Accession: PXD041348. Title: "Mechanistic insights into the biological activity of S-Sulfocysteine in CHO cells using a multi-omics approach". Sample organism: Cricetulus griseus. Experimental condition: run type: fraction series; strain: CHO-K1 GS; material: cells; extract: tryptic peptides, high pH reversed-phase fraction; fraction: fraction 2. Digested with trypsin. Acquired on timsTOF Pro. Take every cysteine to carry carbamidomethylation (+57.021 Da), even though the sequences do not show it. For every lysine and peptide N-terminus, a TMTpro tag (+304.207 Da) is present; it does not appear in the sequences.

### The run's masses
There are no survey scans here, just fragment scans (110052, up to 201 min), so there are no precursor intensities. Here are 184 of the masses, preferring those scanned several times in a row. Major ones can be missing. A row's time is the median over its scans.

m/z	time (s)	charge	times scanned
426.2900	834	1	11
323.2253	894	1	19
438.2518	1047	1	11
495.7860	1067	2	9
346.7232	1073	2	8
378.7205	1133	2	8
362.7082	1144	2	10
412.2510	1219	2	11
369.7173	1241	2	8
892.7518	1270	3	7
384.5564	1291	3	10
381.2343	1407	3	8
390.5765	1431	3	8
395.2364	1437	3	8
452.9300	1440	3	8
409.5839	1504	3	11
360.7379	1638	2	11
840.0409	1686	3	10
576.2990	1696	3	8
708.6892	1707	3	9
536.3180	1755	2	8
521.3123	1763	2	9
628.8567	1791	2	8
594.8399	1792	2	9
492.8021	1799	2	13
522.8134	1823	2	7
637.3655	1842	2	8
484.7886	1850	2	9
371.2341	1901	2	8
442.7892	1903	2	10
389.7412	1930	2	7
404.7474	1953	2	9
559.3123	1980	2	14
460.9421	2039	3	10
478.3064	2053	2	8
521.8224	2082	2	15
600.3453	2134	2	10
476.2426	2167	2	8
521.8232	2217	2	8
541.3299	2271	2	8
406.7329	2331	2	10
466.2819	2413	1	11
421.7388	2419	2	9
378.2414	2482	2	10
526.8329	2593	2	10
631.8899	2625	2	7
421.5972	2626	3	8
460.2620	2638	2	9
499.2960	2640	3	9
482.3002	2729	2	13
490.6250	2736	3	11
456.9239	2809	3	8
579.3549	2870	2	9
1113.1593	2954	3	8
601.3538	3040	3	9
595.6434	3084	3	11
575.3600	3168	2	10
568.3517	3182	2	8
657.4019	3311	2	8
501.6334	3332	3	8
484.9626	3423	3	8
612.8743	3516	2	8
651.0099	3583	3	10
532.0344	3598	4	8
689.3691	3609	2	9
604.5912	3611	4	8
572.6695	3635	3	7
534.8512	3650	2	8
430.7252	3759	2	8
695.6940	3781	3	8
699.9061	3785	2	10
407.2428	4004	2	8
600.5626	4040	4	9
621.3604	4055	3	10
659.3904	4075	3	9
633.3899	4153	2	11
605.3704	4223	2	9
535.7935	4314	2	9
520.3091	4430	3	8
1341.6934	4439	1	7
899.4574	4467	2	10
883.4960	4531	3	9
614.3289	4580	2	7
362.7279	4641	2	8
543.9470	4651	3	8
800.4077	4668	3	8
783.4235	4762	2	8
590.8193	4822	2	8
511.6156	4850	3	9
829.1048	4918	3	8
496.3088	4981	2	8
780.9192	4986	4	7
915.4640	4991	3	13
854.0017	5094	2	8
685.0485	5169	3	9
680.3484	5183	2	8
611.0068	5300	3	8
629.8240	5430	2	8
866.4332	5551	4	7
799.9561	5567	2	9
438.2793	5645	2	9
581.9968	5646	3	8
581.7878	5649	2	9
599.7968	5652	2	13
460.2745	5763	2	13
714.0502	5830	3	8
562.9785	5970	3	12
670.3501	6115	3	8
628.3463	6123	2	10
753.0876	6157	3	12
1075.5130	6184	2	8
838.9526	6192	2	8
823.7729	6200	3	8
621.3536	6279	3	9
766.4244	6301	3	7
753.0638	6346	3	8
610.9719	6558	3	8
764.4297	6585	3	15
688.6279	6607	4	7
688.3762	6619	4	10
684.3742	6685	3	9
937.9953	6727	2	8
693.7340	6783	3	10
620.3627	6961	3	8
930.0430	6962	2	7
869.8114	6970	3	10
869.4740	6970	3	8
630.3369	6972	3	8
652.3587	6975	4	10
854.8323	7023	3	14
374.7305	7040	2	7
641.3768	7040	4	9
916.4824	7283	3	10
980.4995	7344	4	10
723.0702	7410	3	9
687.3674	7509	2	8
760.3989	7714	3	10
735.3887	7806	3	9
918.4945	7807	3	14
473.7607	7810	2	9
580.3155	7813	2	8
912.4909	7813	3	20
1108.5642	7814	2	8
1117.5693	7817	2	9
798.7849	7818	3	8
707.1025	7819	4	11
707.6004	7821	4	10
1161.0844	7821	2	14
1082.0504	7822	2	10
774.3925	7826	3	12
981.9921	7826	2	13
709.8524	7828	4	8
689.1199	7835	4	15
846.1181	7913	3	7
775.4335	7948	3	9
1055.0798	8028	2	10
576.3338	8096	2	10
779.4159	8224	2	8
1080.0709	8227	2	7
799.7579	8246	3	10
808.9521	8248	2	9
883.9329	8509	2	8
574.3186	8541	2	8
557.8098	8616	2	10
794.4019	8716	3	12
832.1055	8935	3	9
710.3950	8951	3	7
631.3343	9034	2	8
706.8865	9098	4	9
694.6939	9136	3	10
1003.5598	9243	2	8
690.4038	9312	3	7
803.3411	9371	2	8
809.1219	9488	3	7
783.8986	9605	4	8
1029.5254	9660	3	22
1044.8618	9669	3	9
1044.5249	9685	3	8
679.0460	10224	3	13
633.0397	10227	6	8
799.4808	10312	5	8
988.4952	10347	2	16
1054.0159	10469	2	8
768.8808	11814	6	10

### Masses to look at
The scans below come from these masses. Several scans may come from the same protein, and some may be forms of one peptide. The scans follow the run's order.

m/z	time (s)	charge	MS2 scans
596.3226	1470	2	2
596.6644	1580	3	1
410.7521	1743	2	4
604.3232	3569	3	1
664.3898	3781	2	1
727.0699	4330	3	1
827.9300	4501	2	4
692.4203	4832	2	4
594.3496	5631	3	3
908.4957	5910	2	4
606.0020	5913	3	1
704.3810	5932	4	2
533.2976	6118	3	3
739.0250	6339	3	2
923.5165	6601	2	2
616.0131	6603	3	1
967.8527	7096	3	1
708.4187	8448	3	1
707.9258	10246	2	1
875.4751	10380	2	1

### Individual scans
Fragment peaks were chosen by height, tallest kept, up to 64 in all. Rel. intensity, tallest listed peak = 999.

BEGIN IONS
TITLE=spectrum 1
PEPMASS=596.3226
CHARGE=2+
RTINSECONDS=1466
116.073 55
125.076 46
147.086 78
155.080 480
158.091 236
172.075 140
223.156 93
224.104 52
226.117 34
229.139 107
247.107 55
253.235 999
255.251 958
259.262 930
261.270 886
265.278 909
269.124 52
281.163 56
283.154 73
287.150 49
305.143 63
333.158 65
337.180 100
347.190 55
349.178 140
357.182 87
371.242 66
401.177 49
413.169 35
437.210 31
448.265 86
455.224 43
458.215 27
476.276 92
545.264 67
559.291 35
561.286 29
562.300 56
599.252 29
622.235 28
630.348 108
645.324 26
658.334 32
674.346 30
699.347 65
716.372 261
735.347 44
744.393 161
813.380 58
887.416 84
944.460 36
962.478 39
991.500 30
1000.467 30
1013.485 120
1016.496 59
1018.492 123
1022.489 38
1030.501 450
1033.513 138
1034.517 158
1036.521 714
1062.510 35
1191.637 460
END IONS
Candidate peptides: {"GNPGNVSSR": "highly likely"}
Fragment annotation: {"y1-NH3+": 158.091, "y3+": 349.178, "b2+": 476.276, "y5-NH3+": 545.264, "y5+": 562.300, "b4+": 630.348, "y7-NH3+": 699.347, "y7+": 716.372, "b5+": 744.393, "y8-NH3+": 813.380, "prec+": 1191.637}

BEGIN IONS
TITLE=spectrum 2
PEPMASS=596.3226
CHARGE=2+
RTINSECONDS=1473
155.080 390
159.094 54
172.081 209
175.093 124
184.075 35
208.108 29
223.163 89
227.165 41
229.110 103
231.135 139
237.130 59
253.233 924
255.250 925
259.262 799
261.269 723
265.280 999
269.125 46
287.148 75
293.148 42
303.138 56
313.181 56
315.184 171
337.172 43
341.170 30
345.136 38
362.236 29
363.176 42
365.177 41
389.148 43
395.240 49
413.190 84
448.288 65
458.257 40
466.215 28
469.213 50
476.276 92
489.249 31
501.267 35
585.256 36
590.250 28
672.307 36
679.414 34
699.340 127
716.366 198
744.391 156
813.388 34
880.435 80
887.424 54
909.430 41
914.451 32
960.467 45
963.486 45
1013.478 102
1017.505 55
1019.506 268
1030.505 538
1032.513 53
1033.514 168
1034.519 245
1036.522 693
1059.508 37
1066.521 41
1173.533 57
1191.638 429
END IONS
The same precursor as scan 1 and at about the same time. The peaks in common include that scan's b2+, b5+ and y7+.
Candidate peptides: {"GNPGNVSSR": "highly likely"}
Fragment annotation: {"b1+": 362.236, "a2+": 448.288, "b2+": 476.276, "y7-NH3+": 699.340, "y7+": 716.366, "b5+": 744.391, "y8-NH3+": 813.388, "prec+": 1191.638}

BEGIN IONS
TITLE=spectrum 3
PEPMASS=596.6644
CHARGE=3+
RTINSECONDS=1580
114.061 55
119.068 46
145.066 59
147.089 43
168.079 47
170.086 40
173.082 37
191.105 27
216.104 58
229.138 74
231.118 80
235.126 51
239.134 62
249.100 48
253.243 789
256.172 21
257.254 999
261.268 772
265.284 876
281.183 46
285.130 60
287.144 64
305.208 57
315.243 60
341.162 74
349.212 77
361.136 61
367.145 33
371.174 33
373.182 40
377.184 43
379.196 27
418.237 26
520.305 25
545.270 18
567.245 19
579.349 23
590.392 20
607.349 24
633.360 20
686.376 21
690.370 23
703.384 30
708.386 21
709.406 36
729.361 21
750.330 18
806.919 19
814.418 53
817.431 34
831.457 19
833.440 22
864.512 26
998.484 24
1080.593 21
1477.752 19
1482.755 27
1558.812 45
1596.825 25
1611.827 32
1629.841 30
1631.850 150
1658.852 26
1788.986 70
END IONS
Candidate peptides: {"SQSTSEQEKR": "highly likely"}
Fragment annotation: {"b2+": 520.305, "a3+": 579.349, "y2-NH3+": 590.392, "b3+": 607.349, "b4-H2O+": 690.370, "b4+": 708.386, "y4+": 864.512, "y6+": 1080.593, "b9-NH3+": 1596.825}

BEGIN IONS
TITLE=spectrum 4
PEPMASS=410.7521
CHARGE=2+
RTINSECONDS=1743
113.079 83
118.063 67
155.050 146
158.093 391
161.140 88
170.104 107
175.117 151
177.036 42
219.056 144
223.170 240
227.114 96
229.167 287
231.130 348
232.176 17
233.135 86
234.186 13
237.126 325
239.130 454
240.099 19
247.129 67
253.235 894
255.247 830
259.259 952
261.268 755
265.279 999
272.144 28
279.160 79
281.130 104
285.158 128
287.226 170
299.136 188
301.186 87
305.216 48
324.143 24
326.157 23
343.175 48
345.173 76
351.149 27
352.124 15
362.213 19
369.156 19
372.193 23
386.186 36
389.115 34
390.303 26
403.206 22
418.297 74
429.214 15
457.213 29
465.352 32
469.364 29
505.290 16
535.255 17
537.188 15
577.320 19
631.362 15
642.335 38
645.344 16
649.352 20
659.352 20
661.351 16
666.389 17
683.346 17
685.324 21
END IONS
Candidate peptides: none found

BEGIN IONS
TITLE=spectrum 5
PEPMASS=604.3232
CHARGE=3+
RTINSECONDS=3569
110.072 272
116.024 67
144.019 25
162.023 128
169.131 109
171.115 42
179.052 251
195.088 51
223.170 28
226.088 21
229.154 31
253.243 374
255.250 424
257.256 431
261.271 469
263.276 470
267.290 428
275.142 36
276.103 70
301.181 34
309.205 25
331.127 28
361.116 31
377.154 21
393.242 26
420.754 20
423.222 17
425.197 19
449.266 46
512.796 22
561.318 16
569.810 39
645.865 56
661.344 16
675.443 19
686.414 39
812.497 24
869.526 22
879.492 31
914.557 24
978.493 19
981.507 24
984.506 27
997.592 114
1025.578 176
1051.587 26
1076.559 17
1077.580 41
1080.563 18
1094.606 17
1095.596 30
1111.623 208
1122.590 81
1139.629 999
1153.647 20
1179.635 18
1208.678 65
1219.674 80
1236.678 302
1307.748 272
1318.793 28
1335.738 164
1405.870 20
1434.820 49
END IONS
Candidate peptides: {"RELHGQNPVVTPC": "almost certain"}
Fragment annotation: {"immonium H": 110.072, "y1+": 179.052, "y2+": 276.103, "y3+": 377.154, "b4++": 420.754, "b5++": 449.266, "b7-H2O++": 561.318, "a3+": 675.443, "b3-NH3+": 686.414, "a6+": 997.592, "b6+": 1025.578, "b7-NH3+": 1122.590, "b7+": 1139.629, "a8+": 1208.678, "b8-NH3+": 1219.674, "b8+": 1236.678, "a9+": 1307.748, "b9+": 1335.738, "b10+": 1434.820}

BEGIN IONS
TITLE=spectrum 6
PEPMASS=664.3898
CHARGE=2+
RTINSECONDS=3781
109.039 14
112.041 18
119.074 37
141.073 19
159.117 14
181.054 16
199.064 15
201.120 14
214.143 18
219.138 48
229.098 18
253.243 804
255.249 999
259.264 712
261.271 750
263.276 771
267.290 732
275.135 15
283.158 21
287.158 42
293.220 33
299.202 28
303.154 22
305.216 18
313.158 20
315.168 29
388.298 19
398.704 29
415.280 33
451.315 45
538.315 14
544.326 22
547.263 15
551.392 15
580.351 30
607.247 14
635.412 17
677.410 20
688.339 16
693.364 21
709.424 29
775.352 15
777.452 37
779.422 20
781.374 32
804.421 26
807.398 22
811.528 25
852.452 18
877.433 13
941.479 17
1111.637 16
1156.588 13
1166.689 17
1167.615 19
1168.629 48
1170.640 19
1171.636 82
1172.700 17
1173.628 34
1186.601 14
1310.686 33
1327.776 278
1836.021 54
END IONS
Candidate peptides: no reliable match

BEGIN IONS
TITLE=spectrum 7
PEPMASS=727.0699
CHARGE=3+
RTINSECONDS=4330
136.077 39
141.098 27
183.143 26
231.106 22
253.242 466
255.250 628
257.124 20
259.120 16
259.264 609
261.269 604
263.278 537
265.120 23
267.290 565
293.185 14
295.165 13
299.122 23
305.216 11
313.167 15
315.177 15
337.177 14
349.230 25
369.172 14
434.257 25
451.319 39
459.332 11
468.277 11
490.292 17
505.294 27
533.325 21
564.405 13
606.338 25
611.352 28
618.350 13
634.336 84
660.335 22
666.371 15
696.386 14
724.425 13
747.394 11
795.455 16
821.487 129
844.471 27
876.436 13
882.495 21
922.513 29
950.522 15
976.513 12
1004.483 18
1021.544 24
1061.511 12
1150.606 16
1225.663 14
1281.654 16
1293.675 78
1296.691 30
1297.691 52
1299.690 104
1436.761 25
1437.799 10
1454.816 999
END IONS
Candidate peptides: {"GQQEEQGAQVQQLK": "highly likely"}
Fragment annotation: {"cleaved tag": 305.216, "y1+": 451.319, "b2+": 490.292, "y2+": 564.405, "b3+": 618.350, "b4+": 747.394, "b5+": 876.436, "b6+": 1004.483, "b7+": 1061.511}
Likely interfering peptide: EAEPLCK [z=2] - b2+ 505.294, y2+ 611.352, b3+ 634.336, y4+ 821.487, b5+ 844.471, y5+ 950.522

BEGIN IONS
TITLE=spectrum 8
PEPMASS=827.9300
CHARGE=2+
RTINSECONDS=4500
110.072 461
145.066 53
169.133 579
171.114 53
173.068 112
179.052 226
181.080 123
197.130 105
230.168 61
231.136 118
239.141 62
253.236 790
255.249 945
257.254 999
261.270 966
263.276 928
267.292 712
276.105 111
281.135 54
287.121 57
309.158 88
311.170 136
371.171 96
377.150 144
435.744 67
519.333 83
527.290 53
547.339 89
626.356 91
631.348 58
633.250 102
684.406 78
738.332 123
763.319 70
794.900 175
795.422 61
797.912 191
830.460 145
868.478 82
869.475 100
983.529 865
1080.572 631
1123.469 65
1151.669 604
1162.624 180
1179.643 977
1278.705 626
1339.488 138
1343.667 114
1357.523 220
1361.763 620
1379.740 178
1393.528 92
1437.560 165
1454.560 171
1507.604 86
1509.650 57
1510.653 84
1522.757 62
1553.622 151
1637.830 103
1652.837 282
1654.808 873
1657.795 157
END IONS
Compared with scan 5, this peptide measures about 156.10 Da lighter. The peaks in common include that scan's y1+, y2+ and y3+. Shifted by that mass: scan 5's b6+ to 869.475 (b5+ here), b7+ to 983.529 (b6+ here), b8+ to 1080.572 (b7+ here), b9+ to 1179.643 (b8+ here), b10+ to 1278.705 (b9+ here).
Candidate peptides: {"ELHGQNPVVTPC": "almost certain"}
Fragment annotation: {"immonium H": 110.072, "y1+": 179.052, "y2+": 276.105, "internal-NPV": 311.170, "y3+": 377.150, "b2+": 547.339, "b9-NH3++": 631.348, "b3+": 684.406, "b5+": 869.475, "b6+": 983.529, "b7+": 1080.572, "b8-NH3+": 1162.624, "b8+": 1179.643, "b9+": 1278.705, "b10-H2O+": 1361.763, "b10+": 1379.740}

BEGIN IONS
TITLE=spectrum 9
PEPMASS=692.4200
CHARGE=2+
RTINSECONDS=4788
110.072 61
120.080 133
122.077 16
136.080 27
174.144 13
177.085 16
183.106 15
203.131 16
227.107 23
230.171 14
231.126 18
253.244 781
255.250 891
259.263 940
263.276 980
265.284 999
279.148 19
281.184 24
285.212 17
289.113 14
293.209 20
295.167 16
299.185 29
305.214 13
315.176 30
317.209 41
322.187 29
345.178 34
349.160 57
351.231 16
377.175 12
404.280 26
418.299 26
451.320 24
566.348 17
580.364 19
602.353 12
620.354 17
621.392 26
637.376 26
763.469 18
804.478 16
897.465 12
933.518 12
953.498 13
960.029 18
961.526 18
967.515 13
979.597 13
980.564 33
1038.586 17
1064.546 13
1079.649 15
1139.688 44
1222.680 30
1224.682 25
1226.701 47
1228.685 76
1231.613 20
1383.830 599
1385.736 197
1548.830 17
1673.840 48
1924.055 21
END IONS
Candidate peptides: unassigned

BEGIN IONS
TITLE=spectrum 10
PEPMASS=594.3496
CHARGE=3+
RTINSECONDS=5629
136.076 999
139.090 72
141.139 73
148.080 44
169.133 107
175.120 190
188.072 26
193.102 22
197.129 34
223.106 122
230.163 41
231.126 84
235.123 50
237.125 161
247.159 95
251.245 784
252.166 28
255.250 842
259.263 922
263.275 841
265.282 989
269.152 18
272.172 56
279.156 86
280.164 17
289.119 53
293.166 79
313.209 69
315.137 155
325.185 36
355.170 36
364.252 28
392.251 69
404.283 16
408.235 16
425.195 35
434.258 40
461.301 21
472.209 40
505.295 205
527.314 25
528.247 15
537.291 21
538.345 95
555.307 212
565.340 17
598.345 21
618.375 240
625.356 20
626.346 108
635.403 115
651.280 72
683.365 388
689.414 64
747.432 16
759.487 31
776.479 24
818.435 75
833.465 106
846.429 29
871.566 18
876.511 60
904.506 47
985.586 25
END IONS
Candidate peptides: {"EALASGALEPSK": "highly likely"}
Fragment annotation: {"b1+": 434.258, "b2+": 505.295, "y2+": 538.345, "b3+": 618.375, "y3+": 635.403, "b4+": 689.414, "y4-NH3+": 747.432, "b6+": 833.465, "a7+": 876.511, "b7+": 904.506}

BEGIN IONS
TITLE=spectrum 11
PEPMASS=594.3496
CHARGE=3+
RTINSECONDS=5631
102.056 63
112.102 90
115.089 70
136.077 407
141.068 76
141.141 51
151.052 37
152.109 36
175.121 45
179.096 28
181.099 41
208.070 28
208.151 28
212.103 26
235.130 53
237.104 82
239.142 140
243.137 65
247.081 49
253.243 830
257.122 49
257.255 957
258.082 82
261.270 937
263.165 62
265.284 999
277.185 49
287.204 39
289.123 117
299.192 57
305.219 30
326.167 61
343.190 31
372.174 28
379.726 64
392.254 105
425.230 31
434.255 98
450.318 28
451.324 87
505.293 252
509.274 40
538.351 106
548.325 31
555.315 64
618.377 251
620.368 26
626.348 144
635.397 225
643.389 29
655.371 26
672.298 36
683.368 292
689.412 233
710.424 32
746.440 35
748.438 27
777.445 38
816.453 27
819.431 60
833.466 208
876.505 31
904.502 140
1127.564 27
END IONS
Same precursor as scan 10 and at about the same time. The peaks in common include scan 10's b1+, b2+, b3+, b4+, b6+, b7+, y2+ and y3+.
Candidate peptides: {"EALASGALEPSK": "almost certain"}
Fragment annotation: {"immonium E": 102.056, "b1+": 434.255, "b2+": 505.293, "y2+": 538.351, "b3+": 618.377, "y3+": 635.397, "b4+": 689.412, "y4-H2O+": 746.440, "b6+": 833.466, "a7+": 876.505, "b7+": 904.502}

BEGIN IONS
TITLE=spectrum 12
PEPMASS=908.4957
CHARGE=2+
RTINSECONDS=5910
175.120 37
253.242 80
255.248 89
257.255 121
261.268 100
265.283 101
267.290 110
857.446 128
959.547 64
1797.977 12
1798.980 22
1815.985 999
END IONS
Candidate peptides: {"GQLQLDPQTLQDR": "about even"}
Fragment annotation: {"y1+": 175.120, "y7+": 857.446, "b6+": 959.547, "prec+": 1815.985}

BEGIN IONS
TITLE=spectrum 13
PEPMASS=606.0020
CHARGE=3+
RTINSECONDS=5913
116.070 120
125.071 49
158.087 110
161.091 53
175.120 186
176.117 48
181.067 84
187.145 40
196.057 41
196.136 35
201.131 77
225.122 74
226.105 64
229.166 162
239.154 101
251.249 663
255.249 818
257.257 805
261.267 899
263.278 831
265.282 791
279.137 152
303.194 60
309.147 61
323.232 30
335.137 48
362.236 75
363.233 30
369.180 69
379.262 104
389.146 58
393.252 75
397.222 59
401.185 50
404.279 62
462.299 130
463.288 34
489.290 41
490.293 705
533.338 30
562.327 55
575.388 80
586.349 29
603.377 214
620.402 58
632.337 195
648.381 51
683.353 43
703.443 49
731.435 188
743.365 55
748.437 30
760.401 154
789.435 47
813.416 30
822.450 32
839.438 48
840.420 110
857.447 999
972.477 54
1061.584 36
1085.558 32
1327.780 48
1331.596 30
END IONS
Candidate peptides: {"GQLQLDPQTLQDR": "almost certain"}
Fragment annotation: {"y1+": 175.120, "b1+": 362.236, "y3-NH3+": 401.185, "a2+": 462.299, "b2+": 490.293, "a3+": 575.388, "b3-NH3+": 586.349, "b3+": 603.377, "y5+": 632.337, "a4+": 703.443, "b4+": 731.435, "y6-NH3+": 743.365, "y6+": 760.401, "y7-H2O+": 839.438, "y7-NH3+": 840.420, "y7+": 857.447, "y8+": 972.477, "y9+": 1085.558}

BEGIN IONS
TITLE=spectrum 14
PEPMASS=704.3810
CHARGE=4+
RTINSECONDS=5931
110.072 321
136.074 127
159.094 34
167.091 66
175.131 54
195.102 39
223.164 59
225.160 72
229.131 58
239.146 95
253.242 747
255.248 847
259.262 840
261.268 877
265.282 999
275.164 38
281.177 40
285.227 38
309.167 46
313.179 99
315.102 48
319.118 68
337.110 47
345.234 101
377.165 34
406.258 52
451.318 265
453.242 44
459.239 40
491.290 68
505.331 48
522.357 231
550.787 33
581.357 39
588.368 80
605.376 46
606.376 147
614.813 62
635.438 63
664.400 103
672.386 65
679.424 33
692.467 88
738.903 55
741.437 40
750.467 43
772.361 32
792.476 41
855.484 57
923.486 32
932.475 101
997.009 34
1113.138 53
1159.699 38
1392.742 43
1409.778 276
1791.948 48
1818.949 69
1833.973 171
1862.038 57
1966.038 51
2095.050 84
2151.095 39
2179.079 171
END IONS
Candidate peptides: {"TVTVSQDEGVRPSTTMEGLAK": "highly likely"}
Fragment annotation: {"b1+": 406.258, "y1+": 451.318, "b2+": 505.331, "y2+": 522.357, "b3-H2O+": 588.368, "b3+": 606.376, "y3+": 635.438, "y4+": 692.467, "b11++": 738.903, "b5+": 792.476, "b15-NH3++": 923.486}

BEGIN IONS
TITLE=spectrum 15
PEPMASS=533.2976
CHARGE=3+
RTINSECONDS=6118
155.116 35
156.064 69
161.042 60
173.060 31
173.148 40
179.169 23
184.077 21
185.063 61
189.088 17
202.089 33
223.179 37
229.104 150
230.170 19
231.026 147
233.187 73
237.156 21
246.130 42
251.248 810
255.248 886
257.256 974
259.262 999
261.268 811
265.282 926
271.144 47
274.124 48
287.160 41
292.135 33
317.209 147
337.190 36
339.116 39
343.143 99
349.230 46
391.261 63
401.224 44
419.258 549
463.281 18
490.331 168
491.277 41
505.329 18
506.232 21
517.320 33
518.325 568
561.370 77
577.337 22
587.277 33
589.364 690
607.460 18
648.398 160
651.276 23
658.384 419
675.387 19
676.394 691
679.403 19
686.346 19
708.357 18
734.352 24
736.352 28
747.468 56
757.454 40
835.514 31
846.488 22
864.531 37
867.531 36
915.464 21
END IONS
Candidate peptides: unidentified

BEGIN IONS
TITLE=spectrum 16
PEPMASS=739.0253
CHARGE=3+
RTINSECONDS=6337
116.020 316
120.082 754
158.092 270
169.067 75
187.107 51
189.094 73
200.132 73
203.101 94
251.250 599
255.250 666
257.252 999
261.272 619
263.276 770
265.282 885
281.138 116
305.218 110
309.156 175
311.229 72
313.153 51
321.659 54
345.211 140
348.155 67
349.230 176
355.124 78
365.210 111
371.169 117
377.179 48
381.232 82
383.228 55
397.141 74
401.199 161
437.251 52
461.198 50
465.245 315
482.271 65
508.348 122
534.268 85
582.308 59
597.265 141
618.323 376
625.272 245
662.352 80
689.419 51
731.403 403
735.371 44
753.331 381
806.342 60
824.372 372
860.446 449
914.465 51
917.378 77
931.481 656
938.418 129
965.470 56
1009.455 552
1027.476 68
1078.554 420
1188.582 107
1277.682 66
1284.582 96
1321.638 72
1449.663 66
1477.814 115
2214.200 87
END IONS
Candidate peptides: {"CCQANAQFAEISENLR": "almost certain"}
Fragment annotation: {"immonium F": 120.082, "y1-NH3+": 158.092, "internal-FAE": 348.155, "a1+": 437.251, "b1+": 465.245, "y5+": 618.323, "b2+": 625.272, "y6+": 731.403, "b3+": 753.331, "b4+": 824.372, "y7+": 860.446, "y8-NH3+": 914.465, "y8+": 931.481, "b5+": 938.418, "b6+": 1009.455, "y9+": 1078.554, "y10-H2O+": 1188.582, "b8+": 1284.582}

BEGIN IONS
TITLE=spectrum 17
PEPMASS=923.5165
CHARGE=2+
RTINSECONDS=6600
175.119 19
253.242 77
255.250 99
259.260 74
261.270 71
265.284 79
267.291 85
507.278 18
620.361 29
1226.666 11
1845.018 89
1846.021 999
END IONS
Candidate peptides: {"SDIPETVPLSTINR": "about even"}
Fragment annotation: {"y1+": 175.119, "b2+": 507.278, "b3+": 620.361, "y11+": 1226.666, "prec+": 1846.021}

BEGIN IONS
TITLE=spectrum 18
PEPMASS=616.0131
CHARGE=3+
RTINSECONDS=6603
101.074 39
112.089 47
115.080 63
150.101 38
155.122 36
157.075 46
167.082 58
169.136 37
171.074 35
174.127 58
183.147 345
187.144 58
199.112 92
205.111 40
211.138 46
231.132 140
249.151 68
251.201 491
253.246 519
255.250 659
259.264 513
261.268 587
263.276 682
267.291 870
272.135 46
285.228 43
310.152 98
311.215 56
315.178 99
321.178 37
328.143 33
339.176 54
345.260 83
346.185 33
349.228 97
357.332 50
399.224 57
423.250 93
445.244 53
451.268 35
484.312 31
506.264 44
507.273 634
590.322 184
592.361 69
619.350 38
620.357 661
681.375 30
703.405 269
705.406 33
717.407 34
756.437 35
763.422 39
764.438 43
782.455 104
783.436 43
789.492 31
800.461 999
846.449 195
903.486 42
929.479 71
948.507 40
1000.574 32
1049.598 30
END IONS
Candidate peptides: {"SDIPETVPLSTINR": "almost certain"}
Fragment annotation: {"y2-NH3+": 272.135, "internal-PLST": 399.224, "b2+": 507.273, "y5+": 590.322, "a3+": 592.361, "b3+": 620.357, "y6+": 703.405, "b4+": 717.407, "y7-H2O+": 782.455, "y7-NH3+": 783.436, "y7+": 800.461, "b5+": 846.449, "b6-H2O+": 929.479, "y9+": 1000.574}

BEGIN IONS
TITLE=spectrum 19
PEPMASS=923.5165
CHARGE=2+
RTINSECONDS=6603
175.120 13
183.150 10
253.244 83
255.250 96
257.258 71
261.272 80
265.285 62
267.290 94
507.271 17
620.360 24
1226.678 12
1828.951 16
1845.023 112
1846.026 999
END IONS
Candidate peptides: {"SDIPETVPLSTINR": "about even"}
Fragment annotation: {"y1+": 175.120, "b2+": 507.271, "b3+": 620.360, "y11+": 1226.678, "prec+": 1846.026}

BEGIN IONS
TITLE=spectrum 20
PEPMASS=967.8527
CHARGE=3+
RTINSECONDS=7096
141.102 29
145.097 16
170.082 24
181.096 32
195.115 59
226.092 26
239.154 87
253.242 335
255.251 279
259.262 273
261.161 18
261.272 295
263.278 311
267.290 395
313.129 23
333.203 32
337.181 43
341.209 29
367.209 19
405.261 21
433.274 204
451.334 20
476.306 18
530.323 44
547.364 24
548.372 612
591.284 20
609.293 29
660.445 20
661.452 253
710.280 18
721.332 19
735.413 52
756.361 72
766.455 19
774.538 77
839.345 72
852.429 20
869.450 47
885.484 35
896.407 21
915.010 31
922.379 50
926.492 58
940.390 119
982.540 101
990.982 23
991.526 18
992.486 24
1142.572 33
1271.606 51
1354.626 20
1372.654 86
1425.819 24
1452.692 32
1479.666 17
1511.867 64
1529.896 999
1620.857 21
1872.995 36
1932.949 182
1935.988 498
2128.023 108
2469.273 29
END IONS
Candidate peptides: {"QPPPDSSEETPPATQNFIIPK": "highly likely"}
Fragment annotation: {"internal-FI": 261.161, "b1+": 433.274, "b2+": 530.323, "y2+": 548.372, "y3+": 661.452, "y4+": 774.538, "b6+": 926.492, "b8+": 1142.572, "b9+": 1271.606, "b10-H2O+": 1354.626, "b10+": 1372.654, "b11-NH3+": 1452.692, "y11-H2O+": 1511.867, "y11+": 1529.896, "b17+": 2128.023, "y20+": 2469.273}

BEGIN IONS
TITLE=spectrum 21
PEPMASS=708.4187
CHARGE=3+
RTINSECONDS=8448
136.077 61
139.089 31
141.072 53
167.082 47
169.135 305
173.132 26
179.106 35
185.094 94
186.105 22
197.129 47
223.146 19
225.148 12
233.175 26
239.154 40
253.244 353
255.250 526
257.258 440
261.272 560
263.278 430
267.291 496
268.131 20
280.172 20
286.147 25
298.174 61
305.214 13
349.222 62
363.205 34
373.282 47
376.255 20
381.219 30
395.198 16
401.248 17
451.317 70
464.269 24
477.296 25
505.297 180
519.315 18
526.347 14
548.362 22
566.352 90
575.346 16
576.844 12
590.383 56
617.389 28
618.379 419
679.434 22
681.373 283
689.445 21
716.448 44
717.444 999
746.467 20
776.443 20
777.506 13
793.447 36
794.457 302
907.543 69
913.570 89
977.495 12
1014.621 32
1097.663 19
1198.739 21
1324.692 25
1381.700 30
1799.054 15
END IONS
Candidate peptides: {"AEIVPVTTTILDDK": "almost certain"}
Fragment annotation: {"internal-PVT": 298.174, "cleaved tag": 305.214, "b1+": 376.255, "y1+": 451.317, "a2+": 477.296, "b2+": 505.297, "y2+": 566.352, "a3+": 590.383, "b3+": 618.379, "y3+": 681.373, "b4+": 717.444, "y4-H2O+": 776.443, "y4+": 794.457, "y5+": 907.543, "b6+": 913.570, "b7+": 1014.621, "b8-H2O+": 1097.663}

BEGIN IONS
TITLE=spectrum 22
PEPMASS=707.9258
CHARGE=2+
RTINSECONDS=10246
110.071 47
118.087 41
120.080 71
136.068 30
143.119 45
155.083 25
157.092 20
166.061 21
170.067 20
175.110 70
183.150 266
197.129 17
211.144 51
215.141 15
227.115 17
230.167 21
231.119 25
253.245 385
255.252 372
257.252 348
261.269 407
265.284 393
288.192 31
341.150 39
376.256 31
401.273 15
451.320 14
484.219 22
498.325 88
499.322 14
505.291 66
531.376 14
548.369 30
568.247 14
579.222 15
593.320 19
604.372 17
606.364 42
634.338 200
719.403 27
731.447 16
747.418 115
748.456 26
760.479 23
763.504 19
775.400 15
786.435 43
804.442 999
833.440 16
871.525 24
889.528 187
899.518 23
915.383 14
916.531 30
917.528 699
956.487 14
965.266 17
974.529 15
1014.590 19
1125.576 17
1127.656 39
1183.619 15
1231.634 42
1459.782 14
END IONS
Candidate peptides: {"AEELGLPILGV": "almost certain"}
Fragment annotation: {"y1+": 118.087, "y2+": 175.110, "internal-LP-CO": 183.150, "internal-LP": 211.144, "y3+": 288.192, "b1+": 376.256, "y4+": 401.273, "y5+": 498.325, "b2+": 505.291, "b3+": 634.338, "b4+": 747.418, "b5-H2O+": 786.435, "b5+": 804.442, "a6+": 889.528, "b6-H2O+": 899.518, "b6+": 917.528, "b7+": 1014.590, "b8+": 1127.656}

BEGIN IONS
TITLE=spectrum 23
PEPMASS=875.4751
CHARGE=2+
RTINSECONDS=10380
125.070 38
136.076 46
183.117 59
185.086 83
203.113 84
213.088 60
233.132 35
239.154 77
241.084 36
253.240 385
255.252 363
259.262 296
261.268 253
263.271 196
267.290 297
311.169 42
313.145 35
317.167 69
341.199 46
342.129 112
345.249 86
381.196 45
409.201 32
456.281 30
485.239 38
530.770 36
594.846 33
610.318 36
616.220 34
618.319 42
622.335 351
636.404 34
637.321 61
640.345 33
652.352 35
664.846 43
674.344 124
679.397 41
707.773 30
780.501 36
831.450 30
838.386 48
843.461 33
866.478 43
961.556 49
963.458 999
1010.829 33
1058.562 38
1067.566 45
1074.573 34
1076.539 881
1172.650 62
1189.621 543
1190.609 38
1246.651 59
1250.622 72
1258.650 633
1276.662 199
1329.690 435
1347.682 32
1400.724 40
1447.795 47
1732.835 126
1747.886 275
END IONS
Candidate peptides: {"DTTPDELLSAVLTA": "about even"}
Fragment annotation: {"internal-PD": 213.088, "internal-PDE": 342.129, "y5-H2O+": 456.281, "b3+": 622.335, "prec-H2O++": 866.478, "b6+": 963.458, "b7+": 1076.539, "b8+": 1189.621, "b9-H2O+": 1258.650, "b9+": 1276.662, "b10-H2O+": 1329.690, "b10+": 1347.682}

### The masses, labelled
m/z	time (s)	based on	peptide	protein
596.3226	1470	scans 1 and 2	GNPGNVSSR	LOW QUALITY PROTEIN: 3-ketoacyl-CoA thiolase B, peroxisomal isoform X2 (A0A9J7G0A4)
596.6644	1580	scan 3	SQSTSEQEKR	Bcr
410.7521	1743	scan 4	not assigned	-
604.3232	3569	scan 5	RELHGQNPVVTPC	Cpsf6
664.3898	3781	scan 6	not assigned	-
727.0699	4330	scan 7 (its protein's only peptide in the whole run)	GQQEEQGAQVQQLK	Calcium-binding and coiled-coil domain-containing protein 1 (A0A3L7IDI9) (rests on one peptide)
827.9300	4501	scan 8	ELHGQNPVVTPC	Cpsf6
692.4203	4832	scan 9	not assigned	-
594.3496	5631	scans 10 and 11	EALASGALEPSK	Bcr
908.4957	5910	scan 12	GQLQLDPQTLQDR (uncertain)	Bcr, if the peptide is right
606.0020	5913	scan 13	GQLQLDPQTLQDR	Bcr
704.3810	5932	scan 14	TVTVSQDEGVRPSTTMEGLAK	LOW QUALITY PROTEIN: 3-ketoacyl-CoA thiolase B, peroxisomal isoform X2 (A0A9J7G0A4)
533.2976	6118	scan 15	not assigned	-
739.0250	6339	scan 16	CCQANAQFAEISENLR	Bcr
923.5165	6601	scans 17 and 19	SDIPETVPLSTINR (uncertain)	LOW QUALITY PROTEIN: 3-ketoacyl-CoA thiolase B, peroxisomal isoform X2 (A0A9J7G0A4), if the peptide is right
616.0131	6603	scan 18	SDIPETVPLSTINR	LOW QUALITY PROTEIN: 3-ketoacyl-CoA thiolase B, peroxisomal isoform X2 (A0A9J7G0A4)
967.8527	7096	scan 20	QPPPDSSEETPPATQNFIIPK	Ptpa
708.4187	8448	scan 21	AEIVPVTTTILDDK	LOW QUALITY PROTEIN: 3-ketoacyl-CoA thiolase B, peroxisomal isoform X2 (A0A9J7G0A4)
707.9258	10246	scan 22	AEELGLPILGV	LOW QUALITY PROTEIN: 3-ketoacyl-CoA thiolase B, peroxisomal isoform X2 (A0A9J7G0A4)
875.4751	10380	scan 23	DTTPDELLSAVLTA (uncertain)	LOW QUALITY PROTEIN: 3-ketoacyl-CoA thiolase B, peroxisomal isoform X2 (A0A9J7G0A4), if the peptide is right

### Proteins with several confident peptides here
- Scans 1, 2, 14, 18, 21 and 22: 5 peptides of LOW QUALITY PROTEIN: 3-ketoacyl-CoA thiolase B, peroxisomal isoform X2 (LOC100754813, A0A9J7G0A4). These scans cover residues 108-121, 159-167, 221-234, 239-259 and 293-303 of its 424 residues. Scans 17, 19 and 23 may belong here too.
- Scans 3, 10, 11, 13 and 16: 4 peptides of BCR activator of RhoGEF and GTPase (Bcr, A0A8C2N0E3). These scans cover residues 303-312, 479-490, 612-627 and 1005-1017 of its 1275 residues. Scan 12 may belong here too.
- Scans 5 and 8: 2 peptides of Cleavage and polyadenylation specificity factor subunit 6 (Cpsf6, A0A9J7F539). These scans cover residues 147-159 of its 589 residues.